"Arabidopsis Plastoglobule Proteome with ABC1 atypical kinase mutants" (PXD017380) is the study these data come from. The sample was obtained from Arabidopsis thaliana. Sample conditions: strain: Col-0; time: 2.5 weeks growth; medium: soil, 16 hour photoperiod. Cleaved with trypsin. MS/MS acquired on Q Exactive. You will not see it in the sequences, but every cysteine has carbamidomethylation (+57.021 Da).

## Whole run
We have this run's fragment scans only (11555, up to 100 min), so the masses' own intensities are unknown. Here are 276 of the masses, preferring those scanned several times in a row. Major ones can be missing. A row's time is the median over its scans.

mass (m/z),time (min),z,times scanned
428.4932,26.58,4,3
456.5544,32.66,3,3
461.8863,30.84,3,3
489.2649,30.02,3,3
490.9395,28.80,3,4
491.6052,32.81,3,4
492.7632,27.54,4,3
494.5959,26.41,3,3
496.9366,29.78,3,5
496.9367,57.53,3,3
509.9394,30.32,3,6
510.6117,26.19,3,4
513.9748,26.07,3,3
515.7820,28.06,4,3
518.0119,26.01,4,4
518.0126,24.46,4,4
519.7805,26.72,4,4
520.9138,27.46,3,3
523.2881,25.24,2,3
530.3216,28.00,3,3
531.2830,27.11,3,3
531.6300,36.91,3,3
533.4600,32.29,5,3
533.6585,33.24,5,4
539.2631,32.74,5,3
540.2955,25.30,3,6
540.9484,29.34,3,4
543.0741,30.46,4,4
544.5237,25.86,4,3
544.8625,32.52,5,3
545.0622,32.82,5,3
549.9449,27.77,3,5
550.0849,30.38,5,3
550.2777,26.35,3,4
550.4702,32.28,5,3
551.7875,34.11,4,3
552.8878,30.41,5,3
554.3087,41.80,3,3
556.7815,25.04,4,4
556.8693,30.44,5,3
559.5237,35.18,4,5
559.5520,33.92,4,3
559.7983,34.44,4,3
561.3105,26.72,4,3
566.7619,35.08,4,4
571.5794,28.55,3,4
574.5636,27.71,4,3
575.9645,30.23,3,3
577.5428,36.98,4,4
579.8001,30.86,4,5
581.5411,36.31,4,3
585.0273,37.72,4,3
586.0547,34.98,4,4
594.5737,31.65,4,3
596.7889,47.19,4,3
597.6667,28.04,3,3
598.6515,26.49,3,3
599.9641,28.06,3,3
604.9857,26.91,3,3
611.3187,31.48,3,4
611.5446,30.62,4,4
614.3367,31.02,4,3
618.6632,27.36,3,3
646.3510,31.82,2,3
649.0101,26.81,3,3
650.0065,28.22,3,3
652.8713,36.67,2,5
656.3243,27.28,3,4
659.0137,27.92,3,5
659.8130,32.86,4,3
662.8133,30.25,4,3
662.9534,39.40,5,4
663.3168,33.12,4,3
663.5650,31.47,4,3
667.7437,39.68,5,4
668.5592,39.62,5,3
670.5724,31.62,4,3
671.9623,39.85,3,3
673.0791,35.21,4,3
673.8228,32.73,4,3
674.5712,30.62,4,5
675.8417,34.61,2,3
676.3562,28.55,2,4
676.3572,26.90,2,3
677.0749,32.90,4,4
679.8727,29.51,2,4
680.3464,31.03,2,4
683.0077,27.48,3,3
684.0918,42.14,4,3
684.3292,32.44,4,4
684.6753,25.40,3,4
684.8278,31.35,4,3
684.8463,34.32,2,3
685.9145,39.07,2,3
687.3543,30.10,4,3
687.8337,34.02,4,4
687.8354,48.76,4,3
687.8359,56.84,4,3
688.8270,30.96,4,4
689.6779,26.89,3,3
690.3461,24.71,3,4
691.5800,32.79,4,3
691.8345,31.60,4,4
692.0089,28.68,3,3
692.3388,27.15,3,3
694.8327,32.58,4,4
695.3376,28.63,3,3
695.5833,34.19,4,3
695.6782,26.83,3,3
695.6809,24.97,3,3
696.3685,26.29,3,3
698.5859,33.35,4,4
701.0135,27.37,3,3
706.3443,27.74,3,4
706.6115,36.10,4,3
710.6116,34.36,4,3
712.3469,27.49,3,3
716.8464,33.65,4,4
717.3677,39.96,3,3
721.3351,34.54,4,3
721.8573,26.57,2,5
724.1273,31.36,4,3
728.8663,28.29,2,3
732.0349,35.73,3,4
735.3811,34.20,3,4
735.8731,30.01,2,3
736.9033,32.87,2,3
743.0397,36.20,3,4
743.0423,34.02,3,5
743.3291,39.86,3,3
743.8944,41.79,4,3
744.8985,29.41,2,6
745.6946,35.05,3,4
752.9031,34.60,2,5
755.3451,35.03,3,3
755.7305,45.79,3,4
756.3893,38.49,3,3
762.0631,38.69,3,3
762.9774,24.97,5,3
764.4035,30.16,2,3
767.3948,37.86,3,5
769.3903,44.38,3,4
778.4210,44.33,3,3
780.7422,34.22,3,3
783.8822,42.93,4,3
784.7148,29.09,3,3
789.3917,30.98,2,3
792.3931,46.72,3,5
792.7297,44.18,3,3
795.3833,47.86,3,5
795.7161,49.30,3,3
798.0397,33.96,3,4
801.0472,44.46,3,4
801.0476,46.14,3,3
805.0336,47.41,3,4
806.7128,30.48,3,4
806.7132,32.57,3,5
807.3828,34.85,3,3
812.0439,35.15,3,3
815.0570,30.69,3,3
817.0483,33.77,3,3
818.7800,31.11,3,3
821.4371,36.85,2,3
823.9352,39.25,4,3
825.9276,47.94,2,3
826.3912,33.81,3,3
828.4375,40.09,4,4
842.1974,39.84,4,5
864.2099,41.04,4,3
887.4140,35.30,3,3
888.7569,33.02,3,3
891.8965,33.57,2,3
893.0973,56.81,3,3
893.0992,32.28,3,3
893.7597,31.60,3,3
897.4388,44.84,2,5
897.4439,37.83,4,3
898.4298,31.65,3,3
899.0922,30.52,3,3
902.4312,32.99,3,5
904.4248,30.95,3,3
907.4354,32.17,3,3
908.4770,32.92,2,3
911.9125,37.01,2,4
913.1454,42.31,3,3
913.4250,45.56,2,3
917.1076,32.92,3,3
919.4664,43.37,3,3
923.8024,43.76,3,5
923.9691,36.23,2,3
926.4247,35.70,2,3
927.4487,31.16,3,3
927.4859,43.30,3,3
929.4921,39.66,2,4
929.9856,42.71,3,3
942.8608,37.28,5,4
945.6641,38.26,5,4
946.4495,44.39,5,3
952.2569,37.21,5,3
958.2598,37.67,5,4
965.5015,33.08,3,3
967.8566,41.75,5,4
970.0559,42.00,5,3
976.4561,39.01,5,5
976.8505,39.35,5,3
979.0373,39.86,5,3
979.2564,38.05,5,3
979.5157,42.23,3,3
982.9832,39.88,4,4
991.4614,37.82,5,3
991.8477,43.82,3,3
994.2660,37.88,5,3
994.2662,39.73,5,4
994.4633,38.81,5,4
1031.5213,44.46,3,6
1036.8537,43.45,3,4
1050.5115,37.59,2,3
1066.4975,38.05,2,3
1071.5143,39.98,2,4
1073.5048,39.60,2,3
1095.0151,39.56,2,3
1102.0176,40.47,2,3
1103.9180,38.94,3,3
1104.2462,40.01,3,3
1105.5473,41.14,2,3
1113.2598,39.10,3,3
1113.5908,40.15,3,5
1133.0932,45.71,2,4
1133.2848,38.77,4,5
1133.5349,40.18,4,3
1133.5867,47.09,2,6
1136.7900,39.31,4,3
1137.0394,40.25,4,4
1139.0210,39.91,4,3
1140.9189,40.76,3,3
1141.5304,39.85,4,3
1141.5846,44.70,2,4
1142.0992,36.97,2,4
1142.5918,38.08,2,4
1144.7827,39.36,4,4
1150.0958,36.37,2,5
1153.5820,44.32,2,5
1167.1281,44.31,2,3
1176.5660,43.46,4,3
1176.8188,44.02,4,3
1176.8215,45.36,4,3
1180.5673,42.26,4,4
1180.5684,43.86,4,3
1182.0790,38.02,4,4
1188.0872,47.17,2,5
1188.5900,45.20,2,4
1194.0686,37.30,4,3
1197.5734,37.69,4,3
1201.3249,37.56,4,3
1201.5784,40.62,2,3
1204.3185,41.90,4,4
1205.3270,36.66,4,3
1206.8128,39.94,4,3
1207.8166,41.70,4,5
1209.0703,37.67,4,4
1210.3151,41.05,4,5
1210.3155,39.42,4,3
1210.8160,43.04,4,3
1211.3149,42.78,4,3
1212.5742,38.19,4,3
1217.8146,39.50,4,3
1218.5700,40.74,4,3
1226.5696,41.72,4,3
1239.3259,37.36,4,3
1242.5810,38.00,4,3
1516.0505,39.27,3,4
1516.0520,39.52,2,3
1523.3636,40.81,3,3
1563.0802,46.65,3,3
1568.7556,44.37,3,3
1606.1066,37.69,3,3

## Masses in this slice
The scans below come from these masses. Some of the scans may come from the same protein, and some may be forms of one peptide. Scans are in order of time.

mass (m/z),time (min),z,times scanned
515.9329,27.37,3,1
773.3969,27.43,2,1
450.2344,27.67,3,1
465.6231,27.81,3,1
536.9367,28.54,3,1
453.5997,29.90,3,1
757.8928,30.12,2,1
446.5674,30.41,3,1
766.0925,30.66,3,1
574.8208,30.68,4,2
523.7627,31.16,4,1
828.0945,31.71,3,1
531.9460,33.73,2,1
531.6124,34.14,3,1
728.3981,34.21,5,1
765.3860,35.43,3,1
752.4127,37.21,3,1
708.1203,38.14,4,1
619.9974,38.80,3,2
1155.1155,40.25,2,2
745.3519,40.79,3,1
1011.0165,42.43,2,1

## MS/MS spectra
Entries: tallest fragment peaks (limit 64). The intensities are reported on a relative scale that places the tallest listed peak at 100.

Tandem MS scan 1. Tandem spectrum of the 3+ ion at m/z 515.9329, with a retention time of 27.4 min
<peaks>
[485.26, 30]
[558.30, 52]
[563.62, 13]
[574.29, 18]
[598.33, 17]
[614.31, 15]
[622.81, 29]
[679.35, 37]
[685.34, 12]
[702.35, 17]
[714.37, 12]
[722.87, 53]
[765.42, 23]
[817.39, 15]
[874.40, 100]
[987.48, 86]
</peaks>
What it could be:
  TSIEKIGDQTYYK (prob. 99%)
Protein: PsbP domain-containing protein 6, chloroplastic (PPD6, Q9LXX5)
Annotation:
558.30  y9++
574.29  y4
614.31  y10-NH3++
622.81  y10++
679.35  y11++
702.35  y5
722.87  y12++
817.39  y6
874.40  y7
987.48  y8

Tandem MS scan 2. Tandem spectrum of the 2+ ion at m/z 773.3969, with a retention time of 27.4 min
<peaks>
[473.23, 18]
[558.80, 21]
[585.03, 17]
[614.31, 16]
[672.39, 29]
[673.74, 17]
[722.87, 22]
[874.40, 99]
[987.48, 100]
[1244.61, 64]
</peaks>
Same neutral mass as scan 1, at another charge and at about the same time. Shared peaks include scan 1's y7, y8 and y12++.
What it could be:
  TSIEKIGDQTYYK (prob. 90%)
Protein: PsbP domain-containing protein 6, chloroplastic (PPD6, Q9LXX5)
Annotation:
473.23  y3
614.31  y10-NH3++
672.39  b6
722.87  y12++
874.40  y7
987.48  y8
1244.61  y10

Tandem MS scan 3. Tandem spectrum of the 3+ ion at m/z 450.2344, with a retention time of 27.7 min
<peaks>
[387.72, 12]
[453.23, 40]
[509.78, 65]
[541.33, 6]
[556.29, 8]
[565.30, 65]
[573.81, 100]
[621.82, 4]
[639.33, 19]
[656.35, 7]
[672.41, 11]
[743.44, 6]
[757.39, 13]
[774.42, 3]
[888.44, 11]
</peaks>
What it could be:
  AMQLMTDNRIR (prob. 99%)
Protein: CBS domain-containing protein CBSX3, mitochondrial (CBSX3, Q9LEV3)
Annotation:
387.72  y6++
453.23  y7++
509.78  y8++
541.33  y4-NH3
565.30  y9-NH3++
573.81  y9++
639.33  y10++
656.35  y5-NH3
757.39  y6-NH3
774.42  y6
888.44  y7-NH3

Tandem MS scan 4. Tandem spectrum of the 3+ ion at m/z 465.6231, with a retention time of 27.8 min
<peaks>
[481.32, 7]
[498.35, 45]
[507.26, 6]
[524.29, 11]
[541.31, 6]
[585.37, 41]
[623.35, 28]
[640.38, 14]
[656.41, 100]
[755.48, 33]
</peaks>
What it could be:
  QGKVQVVASPLIR (prob. 90%)
Protein: PsbP domain-containing protein 6, chloroplastic (PPD6, Q9LXX5)
Annotation:
481.32  y4-NH3
498.35  y4
524.29  b5-NH3
541.31  b5
585.37  y5
623.35  b6-NH3
640.38  b6
656.41  y6
755.48  y7

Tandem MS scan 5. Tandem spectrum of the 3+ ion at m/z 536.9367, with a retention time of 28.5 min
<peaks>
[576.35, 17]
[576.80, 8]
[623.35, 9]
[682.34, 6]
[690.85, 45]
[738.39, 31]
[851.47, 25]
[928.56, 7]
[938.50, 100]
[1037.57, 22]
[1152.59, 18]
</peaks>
What it could be:
  DIGGNDVSLDQYKGK (prob. 99%)
Protein: Probable glutathione peroxidase 2 (GPX2, O04922)
Annotation:
576.80  y10++
623.35  y5
682.34  y13-NH3++
690.85  y13++
738.39  y6
851.47  y7
938.50  y8
1037.57  y9
1152.59  y10

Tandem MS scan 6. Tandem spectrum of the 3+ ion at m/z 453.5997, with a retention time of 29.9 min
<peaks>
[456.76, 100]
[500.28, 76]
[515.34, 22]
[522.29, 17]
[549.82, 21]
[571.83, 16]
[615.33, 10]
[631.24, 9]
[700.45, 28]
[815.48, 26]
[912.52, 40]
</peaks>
What it could be:
  FLVSPDGKVLQR (prob. 99%)
Protein: Probable glutathione peroxidase 2 (GPX2, O04922)
Annotation:
456.76  y8++
500.28  y9++
515.34  y4
549.82  y10++
700.45  y6
815.48  y7
912.52  y8

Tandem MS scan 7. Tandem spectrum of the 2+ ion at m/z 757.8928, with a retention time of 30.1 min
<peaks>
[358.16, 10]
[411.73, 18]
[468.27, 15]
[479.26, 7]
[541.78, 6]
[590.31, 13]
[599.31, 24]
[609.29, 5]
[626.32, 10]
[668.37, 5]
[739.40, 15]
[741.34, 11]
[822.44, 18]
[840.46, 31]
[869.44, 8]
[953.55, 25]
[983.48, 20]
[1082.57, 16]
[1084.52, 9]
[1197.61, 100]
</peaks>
What it could be:
  LTNKPNATIEDLGE (prob. 85%)
Protein: PsbP domain-containing protein 6, chloroplastic (PPD6, Q9LXX5)
Annotation:
411.73  b8-H2O++
468.27  b9-H2O++
590.31  b11-H2O++
599.31  b11++
626.32  internal PNATIE
668.37  b6
739.40  b7
822.44  b8-H2O
840.46  b8
953.55  b9
1082.57  b10
1197.61  b11

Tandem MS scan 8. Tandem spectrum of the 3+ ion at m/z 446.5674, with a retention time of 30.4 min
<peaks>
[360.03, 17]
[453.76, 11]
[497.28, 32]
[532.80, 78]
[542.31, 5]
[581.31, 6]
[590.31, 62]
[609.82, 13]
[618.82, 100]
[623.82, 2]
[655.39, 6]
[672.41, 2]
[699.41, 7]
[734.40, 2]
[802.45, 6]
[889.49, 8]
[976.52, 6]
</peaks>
What it could be:
  TGDASSFLERVR (prob. 99%)
Protein: Uncharacterized protein At5g16550 (MQK4.29, Q94EY7)
Annotation:
453.76  y7++
497.28  y8++
532.80  y9++
542.31  y4-NH3
581.31  y10-H2O++
590.31  y10++
609.82  y11-H2O++
618.82  y11++
655.39  y5-NH3
672.41  y5
802.45  y6-NH3
889.49  y7-NH3
976.52  y8-NH3

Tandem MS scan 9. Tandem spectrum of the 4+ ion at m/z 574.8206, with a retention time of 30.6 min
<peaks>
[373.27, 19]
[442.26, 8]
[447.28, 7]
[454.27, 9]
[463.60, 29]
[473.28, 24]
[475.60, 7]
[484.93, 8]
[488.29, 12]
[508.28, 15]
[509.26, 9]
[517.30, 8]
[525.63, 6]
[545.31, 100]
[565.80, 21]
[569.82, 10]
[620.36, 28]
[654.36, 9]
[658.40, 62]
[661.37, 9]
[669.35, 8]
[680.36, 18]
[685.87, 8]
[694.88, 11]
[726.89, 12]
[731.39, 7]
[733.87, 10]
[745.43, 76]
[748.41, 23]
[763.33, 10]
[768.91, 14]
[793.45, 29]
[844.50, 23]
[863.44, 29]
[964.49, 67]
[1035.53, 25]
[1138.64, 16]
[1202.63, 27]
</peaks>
What it could be:
  HIPVIKDKGM(ox)IGM(ox)VSIGDVVR (prob. 90%)
Protein: CBS domain-containing protein CBSX3, mitochondrial (CBSX3, Q9LEV3)
Annotation:
484.93  b13+++
488.29  y4
545.31  y5
658.40  y6
726.89  b13++
745.43  y7
844.50  y8

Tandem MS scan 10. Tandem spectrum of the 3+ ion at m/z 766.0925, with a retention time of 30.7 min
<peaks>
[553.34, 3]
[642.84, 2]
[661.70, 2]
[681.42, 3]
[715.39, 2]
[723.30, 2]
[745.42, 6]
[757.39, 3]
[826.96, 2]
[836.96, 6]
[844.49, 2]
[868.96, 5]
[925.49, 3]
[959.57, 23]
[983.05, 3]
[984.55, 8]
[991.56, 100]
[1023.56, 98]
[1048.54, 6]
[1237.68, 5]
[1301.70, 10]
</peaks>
What it could be:
  HIPVIKDKGM(ox)IGM(ox)VSIGDVVR (prob. 90%)
Protein: CBS domain-containing protein CBSX3, mitochondrial (CBSX3, Q9LEV3)
Annotation:
553.34  internal PVIKD
745.42  y7
836.96  y16-CH4SO++
844.49  y8
868.96  y16++
925.49  y17++
984.55  y10-CH4SO
991.56  y19-CH4SO++
1023.56  y19++
1048.54  y10
1301.70  y13-CH4SO

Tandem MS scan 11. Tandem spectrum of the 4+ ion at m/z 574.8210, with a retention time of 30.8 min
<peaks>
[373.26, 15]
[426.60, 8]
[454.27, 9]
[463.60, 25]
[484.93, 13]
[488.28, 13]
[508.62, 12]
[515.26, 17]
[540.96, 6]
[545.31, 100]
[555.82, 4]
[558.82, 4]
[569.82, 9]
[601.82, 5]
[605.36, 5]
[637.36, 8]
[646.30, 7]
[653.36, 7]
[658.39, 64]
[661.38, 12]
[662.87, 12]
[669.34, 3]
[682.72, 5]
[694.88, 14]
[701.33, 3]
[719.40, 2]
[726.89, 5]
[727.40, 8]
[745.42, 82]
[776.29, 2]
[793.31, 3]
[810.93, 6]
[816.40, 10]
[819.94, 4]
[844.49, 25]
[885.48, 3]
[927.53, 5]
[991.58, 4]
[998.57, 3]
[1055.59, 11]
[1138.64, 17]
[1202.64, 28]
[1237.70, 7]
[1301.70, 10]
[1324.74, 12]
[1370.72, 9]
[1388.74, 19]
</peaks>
The same precursor as scan 9 and at about the same time. The peaks in common include scan 9's b13++, b13+++, y4, y5, y6, y7 and y8.
What it could be:
  HIPVIKDKGM(ox)IGM(ox)VSIGDVVR (prob. 90%)
Protein: CBS domain-containing protein CBSX3, mitochondrial (CBSX3, Q9LEV3)
Annotation:
373.26  y3
484.93  b13+++
488.28  y4
545.31  y5
558.82  precursor-CH4SO++++
658.39  y6
682.72  y19+++
726.89  b13++
727.40  y7-H2O
745.42  y7
810.93  b15-H2O++
819.94  b15++
844.49  y8
927.53  y9-CH4SO
1301.70  y13-CH4SO

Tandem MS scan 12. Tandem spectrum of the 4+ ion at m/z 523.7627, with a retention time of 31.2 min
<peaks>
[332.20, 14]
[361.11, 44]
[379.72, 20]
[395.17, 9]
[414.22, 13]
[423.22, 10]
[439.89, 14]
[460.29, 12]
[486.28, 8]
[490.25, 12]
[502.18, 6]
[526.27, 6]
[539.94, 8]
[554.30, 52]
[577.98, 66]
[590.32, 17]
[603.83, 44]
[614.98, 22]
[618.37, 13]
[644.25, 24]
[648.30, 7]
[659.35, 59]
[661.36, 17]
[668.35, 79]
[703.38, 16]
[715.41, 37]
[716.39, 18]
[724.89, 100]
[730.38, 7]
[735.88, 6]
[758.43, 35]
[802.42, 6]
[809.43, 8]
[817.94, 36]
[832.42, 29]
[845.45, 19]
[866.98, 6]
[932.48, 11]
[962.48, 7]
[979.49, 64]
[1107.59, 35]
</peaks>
What it could be:
  CAEPWIEVKFENEKQGK (prob. 99%)
Protein: PsbP domain-containing protein 6, chloroplastic (PPD6, Q9LXX5)
Annotation:
332.20  y3
361.11  b3
460.29  y4
490.25  y8++
526.27  internal EPWI
554.30  y9++
577.98  y14+++
603.83  y10++
644.25  b5
659.35  y11-H2O++
668.35  y11++
703.38  y6
716.39  y12-NH3++
724.89  y12++
809.43  y13-NH3++
817.94  y13++
832.42  y7
962.48  y8-NH3
979.49  y8
1107.59  y9

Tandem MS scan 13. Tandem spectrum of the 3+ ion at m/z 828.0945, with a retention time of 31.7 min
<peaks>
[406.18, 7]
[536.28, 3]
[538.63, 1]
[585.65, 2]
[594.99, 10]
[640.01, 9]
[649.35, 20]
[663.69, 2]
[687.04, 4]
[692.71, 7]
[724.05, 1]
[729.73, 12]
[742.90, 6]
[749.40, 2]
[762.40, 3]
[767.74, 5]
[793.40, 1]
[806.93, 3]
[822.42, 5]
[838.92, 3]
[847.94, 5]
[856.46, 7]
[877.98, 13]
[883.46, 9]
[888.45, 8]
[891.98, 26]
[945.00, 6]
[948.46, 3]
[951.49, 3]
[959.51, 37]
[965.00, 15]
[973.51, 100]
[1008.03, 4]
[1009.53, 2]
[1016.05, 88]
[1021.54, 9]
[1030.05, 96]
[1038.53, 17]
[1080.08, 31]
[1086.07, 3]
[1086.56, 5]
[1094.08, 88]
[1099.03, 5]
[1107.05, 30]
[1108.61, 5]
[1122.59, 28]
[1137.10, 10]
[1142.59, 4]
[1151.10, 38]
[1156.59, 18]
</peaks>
What it could be:
  AVVHEHREELQRLNAYIQGGY (prob. 99%)
Protein: CBS domain-containing protein CBSX3, mitochondrial (CBSX3, Q9LEV3)
Annotation:
536.28  b5
742.90  b12++
822.42  precursor-NH3+++
847.94  b14-NH3++
856.46  b14++
883.46  b15-NH3++
891.98  b15++
965.00  b16-NH3++
973.51  b16++
1021.54  b17-NH3++
1030.05  b17++
1094.08  b18++
1107.05  y18++
1122.59  b19++
1142.59  b20-NH3++
1151.10  b20++
1156.59  y19++

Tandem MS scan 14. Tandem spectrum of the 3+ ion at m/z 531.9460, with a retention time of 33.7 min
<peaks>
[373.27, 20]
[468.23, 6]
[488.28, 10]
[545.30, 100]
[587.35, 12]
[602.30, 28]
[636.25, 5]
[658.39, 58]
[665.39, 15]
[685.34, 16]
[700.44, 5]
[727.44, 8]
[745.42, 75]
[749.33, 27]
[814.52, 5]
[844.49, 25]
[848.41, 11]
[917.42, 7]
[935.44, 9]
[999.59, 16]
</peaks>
What it could be:
  DKGMIGM(ox)VSIGDVVR isolated at M+1 (prob. 80%)
  DKGM(ox)IGMVSIGDVVR isolated at M+1 (prob. 10%)
Protein: CBS domain-containing protein CBSX3, mitochondrial (CBSX3, Q9LEV3)
Annotation for the first candidate:
468.23  b9++
488.28  y4
545.30  y5
602.30  b6
658.39  y6
685.34  b7-CH4SO
745.42  y7
749.33  b7
844.49  y8
848.41  b8
917.42  b9-H2O
935.44  b9

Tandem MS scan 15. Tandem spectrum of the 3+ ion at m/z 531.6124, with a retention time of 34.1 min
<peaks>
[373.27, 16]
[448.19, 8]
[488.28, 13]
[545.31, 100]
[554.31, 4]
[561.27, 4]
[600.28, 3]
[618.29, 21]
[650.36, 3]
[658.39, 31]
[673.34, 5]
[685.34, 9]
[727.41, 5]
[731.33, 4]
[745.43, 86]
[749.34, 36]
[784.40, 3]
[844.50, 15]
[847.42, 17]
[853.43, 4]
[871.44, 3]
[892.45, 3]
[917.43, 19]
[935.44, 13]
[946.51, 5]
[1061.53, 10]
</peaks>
Against scan 9, this peptide measures about 703.44 Da lighter. Recurring here: that scan's y4, y5, y6, y7 and y8.
What it could be:
  DKGM(ox)IGMVSIGDVVR (prob. 99%)
Protein: CBS domain-containing protein CBSX3, mitochondrial (CBSX3, Q9LEV3)
Annotation:
448.19  b4
488.28  y4
545.31  y5
561.27  b5
600.28  b6-H2O
618.29  b6
658.39  y6
685.34  b7-CH4SO
727.41  y7-H2O
731.33  b7-H2O
745.43  y7
749.34  b7
784.40  b8-CH4SO
844.50  y8
871.44  b9-CH4SO
917.43  b9-H2O
935.44  b9

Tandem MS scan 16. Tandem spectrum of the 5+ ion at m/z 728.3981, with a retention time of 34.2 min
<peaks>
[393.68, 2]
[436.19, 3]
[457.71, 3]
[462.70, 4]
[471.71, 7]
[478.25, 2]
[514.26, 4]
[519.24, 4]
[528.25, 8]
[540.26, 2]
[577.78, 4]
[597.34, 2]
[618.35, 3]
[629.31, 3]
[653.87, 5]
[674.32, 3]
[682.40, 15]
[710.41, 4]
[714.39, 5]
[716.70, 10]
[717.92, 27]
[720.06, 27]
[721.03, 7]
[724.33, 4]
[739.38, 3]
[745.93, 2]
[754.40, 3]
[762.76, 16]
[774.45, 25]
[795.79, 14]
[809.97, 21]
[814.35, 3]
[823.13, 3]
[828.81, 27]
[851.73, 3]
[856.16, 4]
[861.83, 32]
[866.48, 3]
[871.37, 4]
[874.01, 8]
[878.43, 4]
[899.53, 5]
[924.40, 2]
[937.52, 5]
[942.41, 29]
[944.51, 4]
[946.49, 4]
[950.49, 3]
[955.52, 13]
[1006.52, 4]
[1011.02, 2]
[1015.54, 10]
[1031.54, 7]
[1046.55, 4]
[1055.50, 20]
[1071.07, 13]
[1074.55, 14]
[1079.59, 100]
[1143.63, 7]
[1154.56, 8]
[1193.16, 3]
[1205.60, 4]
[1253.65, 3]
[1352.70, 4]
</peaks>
What it could be:
  SM(ox)TQHNVGALVVVKPGEQQALAGIITERDYLRK (prob. 90%)
Protein: CBS domain-containing protein CBSX3, mitochondrial (CBSX3, Q9LEV3)
Annotation:
436.19  b8++
462.70  b9-H2O++
471.71  b9++
519.24  b10-H2O++
528.25  b10++
577.78  b11++
597.34  y9++
653.87  y10++
682.40  y11++
717.92  y12++
720.06  y19+++
762.76  y20+++
774.45  y13++
795.79  y21+++
809.97  y14++
814.35  b7
828.81  y22+++
861.83  y23+++
871.37  b8
874.01  y15++
899.53  y24+++
924.40  b9-H2O
942.41  b9
946.49  b18++
1055.50  b10
1071.07  y19-NH3++
1079.59  y19++
1143.63  y20++
1154.56  b11
1193.16  y21++
1253.65  b12
1352.70  b13

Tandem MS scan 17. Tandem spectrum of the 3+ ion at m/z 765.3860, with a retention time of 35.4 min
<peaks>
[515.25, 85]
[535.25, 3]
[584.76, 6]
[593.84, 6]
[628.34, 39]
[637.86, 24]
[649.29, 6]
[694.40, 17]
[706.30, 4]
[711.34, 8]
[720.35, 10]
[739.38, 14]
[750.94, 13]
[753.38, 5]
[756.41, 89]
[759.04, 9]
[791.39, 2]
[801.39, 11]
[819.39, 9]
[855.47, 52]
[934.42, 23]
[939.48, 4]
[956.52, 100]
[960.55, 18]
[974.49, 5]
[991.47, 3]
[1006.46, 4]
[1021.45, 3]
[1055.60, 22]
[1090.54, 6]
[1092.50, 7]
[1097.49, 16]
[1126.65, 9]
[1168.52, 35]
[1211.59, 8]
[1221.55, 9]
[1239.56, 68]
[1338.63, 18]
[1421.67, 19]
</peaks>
What it could be:
  FKEEDGIDYAAVTVQLPGGER (prob. 99%)
Protein: Oxygen-evolving enhancer protein 1-1, chloroplastic (PSBO1, P23321) (or a close relative)
Annotation:
515.25  y5
584.76  b10++
628.34  y6
649.29  b5
706.30  b6
711.34  b13-H2O++
720.35  b13++
739.38  y7-NH3
756.41  y7
791.39  a7
801.39  b7-H2O
819.39  b7
855.47  y8
934.42  b8
939.48  y9-NH3
956.52  y9
1055.60  y10
1097.49  b9
1168.52  b10
1221.55  b11-H2O
1239.56  b11
1338.63  b12
1421.67  b13-H2O

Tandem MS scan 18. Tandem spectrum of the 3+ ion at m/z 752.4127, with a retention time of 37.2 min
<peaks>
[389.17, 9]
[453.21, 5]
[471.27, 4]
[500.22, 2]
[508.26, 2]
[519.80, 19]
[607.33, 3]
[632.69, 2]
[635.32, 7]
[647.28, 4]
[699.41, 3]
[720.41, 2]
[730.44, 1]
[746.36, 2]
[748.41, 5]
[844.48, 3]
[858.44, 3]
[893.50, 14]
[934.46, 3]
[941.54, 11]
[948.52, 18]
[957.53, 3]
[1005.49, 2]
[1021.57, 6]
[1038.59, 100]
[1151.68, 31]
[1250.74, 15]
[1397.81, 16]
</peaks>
What it could be:
  AGNVQPYQFVLPPNWKQLR (prob. 99%)
Protein: PsbP domain-containing protein 6, chloroplastic (PPD6, Q9LXX5)
Annotation:
453.21  b5-NH3
471.27  y7++
519.80  y8++
635.32  internal PYQFV
699.41  y11++
730.44  y5
748.41  internal PYQFVL
844.48  y6
893.50  y14++
941.54  y7
957.53  y15++
1005.49  b9
1021.57  y8-NH3
1038.59  y8
1151.68  y9
1250.74  y10
1397.81  y11

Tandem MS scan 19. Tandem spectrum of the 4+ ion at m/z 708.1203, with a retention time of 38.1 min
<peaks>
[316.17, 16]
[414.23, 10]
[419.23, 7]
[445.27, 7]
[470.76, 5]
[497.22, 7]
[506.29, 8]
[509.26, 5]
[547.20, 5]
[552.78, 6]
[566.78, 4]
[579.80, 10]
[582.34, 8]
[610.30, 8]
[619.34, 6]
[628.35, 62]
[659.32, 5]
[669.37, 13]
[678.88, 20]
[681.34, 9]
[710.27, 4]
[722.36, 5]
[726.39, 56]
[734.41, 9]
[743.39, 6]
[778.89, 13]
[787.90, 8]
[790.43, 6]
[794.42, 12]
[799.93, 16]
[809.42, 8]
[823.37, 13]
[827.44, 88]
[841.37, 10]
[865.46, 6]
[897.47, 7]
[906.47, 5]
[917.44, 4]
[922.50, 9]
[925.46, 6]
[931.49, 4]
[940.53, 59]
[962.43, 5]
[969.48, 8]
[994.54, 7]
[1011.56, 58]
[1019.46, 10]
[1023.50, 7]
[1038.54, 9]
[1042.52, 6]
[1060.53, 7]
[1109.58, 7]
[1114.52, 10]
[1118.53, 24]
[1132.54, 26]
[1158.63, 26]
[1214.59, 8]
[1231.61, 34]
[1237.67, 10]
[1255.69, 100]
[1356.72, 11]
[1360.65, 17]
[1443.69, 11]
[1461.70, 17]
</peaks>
What it could be:
  IGDQTYYKYVLETPFALTGSHNLAK (prob. 99%)
Protein: PsbP domain-containing protein 6, chloroplastic (PPD6, Q9LXX5)
Annotation:
316.17  internal PFA
414.23  y8++
419.23  y12+++
445.27  y4
470.76  y9++
506.29  y10++
582.34  y5
619.34  y12-H2O++
628.35  y12++
669.37  y6
678.88  y13++
726.39  y7
743.39  y14++
778.89  b13-H2O++
787.90  b13++
799.93  y15++
809.42  y8-H2O
823.37  b7-H2O
827.44  y8
841.37  b7
922.50  y9-H2O
940.53  y9
969.48  b8
994.54  y10-NH3
1011.56  y10
1114.52  b9-H2O
1132.54  b9
1158.63  y11
1214.59  b10-NH3
1231.61  b10
1237.67  y12-H2O
1255.69  y12
1356.72  y13

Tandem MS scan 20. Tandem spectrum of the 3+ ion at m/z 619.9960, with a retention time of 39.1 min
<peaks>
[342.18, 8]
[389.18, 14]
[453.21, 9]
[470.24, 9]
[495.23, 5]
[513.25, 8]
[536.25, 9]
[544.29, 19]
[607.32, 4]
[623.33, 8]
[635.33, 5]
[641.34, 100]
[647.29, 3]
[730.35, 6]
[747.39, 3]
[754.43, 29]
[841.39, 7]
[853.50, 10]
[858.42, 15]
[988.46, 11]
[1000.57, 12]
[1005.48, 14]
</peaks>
Compared with scan 18, the neutral mass is about 397.25 Da lighter. Recurring here: that scan's b9. Moved by the same mass: that scan's y7 to 544.29 (y4 here), y8 to 641.34 (y5 here), y9 to 754.43 (y6 here), y10 to 853.50 (y7 here), y11 to 1000.57 (y8 here).
What it could be:
  AGNVQPYQFVLPPNWK (prob. 99%)
Protein: PsbP domain-containing protein 6, chloroplastic (PPD6, Q9LXX5)
Annotation:
342.18  b4
453.21  b5-NH3
470.24  b5
544.29  y4
635.33  internal PYQFV
641.34  y5
730.35  b7
754.43  y6
841.39  b8-NH3
853.50  y7
858.42  b8
988.46  b9-NH3
1000.57  y8
1005.48  b9

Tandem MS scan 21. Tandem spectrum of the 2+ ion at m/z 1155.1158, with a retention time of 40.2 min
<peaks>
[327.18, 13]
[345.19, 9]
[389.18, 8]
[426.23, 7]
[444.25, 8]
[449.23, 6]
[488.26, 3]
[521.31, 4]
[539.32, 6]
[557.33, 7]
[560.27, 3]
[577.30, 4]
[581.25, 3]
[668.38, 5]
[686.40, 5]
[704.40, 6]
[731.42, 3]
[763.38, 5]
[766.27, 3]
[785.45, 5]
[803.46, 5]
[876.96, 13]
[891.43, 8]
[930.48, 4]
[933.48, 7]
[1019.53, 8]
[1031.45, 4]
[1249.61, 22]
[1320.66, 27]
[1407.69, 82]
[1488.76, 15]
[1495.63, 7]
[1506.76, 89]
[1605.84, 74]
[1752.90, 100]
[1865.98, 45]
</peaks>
What it could be:
  GSTVVLFVVSATEKQWQSSQK (prob. 99%)
Protein: PsbP domain-containing protein 6, chloroplastic (PPD6, Q9LXX5)
Annotation:
426.23  b5-H2O
444.25  b5
449.23  y4
539.32  b6-H2O
557.33  b6
560.27  y5-NH3
577.30  y5
686.40  b7-H2O
704.40  b7
763.38  y6
785.45  b8-H2O
803.46  b8
876.96  y15++
891.43  y7
933.48  y16++
1019.53  y8
1249.61  y10
1320.66  y11
1407.69  y12
1488.76  y13-H2O
1506.76  y13
1605.84  y14
1752.90  y15
1865.98  y16

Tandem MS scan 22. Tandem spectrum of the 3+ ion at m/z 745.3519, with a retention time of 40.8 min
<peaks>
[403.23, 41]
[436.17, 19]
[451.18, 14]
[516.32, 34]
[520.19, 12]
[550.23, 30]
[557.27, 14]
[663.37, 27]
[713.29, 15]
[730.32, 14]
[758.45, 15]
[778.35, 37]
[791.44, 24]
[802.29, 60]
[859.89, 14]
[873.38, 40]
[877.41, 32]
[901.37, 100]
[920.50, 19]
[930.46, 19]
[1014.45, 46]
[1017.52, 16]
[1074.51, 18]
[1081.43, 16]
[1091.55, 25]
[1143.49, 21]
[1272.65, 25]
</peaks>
What it could be: no confident match

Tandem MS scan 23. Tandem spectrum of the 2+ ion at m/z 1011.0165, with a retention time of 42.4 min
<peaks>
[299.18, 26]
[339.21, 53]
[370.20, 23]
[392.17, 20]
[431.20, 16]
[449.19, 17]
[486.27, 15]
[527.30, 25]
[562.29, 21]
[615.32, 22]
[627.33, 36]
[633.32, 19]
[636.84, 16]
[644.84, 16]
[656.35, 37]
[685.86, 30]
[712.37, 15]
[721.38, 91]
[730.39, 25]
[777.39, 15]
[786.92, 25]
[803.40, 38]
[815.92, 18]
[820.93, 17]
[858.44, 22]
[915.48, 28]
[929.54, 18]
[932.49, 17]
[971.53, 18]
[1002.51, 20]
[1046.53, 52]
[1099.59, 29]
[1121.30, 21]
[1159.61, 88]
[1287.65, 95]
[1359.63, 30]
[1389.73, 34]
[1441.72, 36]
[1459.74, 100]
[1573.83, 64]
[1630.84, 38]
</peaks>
What it could be:
  TSPLQFEKDIQTALGQASS (prob. 90%)
Protein: Probable glutathione peroxidase 2 (GPX2, O04922)
Annotation:
392.17  y4
431.20  y5-H2O
449.19  y5
486.27  internal PLQF
562.29  y6
615.32  y7-H2O
633.32  y7
685.86  b12-H2O++
721.38  b13-H2O++
730.39  b13++
786.92  b14++
803.40  b7
1002.51  precursor-NH3++
1046.53  b9
1159.61  b10
1287.65  b11
1441.72  b13-H2O
1459.74  b13

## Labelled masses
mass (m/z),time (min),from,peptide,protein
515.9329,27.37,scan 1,TSIEKIGDQTYYK,PPD6
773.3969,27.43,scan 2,TSIEKIGDQTYYK,PPD6
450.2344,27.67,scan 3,AMQLMTDNRIR,CBSX3
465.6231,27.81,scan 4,QGKVQVVASPLIR,PPD6
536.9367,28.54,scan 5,DIGGNDVSLDQYKGK,GPX2
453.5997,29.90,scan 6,FLVSPDGKVLQR,GPX2
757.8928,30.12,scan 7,LTNKPNATIEDLGE,PPD6
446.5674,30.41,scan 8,TGDASSFLERVR,MQK4.29
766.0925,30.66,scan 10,HIPVIKDKGM(ox)IGM(ox)VSIGDVVR,CBSX3
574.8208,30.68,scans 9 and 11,HIPVIKDKGM(ox)IGM(ox)VSIGDVVR,CBSX3
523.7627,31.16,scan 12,CAEPWIEVKFENEKQGK,PPD6
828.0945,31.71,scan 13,AVVHEHREELQRLNAYIQGGY,CBSX3
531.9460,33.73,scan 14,DKGMIGM(ox)VSIGDVVR isolated at M+1 (site uncertain),CBSX3
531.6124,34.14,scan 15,DKGM(ox)IGMVSIGDVVR,CBSX3
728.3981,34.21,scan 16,SM(ox)TQHNVGALVVVKPGEQQALAGIITERDYLRK,CBSX3
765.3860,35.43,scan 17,FKEEDGIDYAAVTVQLPGGER,PSBO1 (or a close relative)
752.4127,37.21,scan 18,AGNVQPYQFVLPPNWKQLR,PPD6
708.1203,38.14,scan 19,IGDQTYYKYVLETPFALTGSHNLAK,PPD6
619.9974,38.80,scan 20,AGNVQPYQFVLPPNWK,PPD6
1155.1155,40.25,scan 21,GSTVVLFVVSATEKQWQSSQK,PPD6
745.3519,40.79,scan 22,unknown,-
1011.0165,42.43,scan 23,TSPLQFEKDIQTALGQASS,GPX2

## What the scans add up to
- Scans 1, 2, 4, 7, 12, 18, 19, 20 and 21: 8 peptides of PsbP domain-containing protein 6, chloroplastic (PPD6, Q9LXX5). These scans cover residues 100-118, 132-172, 197-226 and 231-251 of its 262 residues.
- Scans 3, 9, 10, 11, 13, 14, 15 and 16: 5 peptides of CBS domain-containing protein CBSX3, mitochondrial (CBSX3, Q9LEV3). These scans cover residues 87-119 and 154-206 of its 206 residues.
- Scans 5, 6 and 23: 3 peptides of Probable glutathione peroxidase 2 (GPX2, O04922). These scans cover residues 16-30, 135-146 and 151-169 of its 169 residues.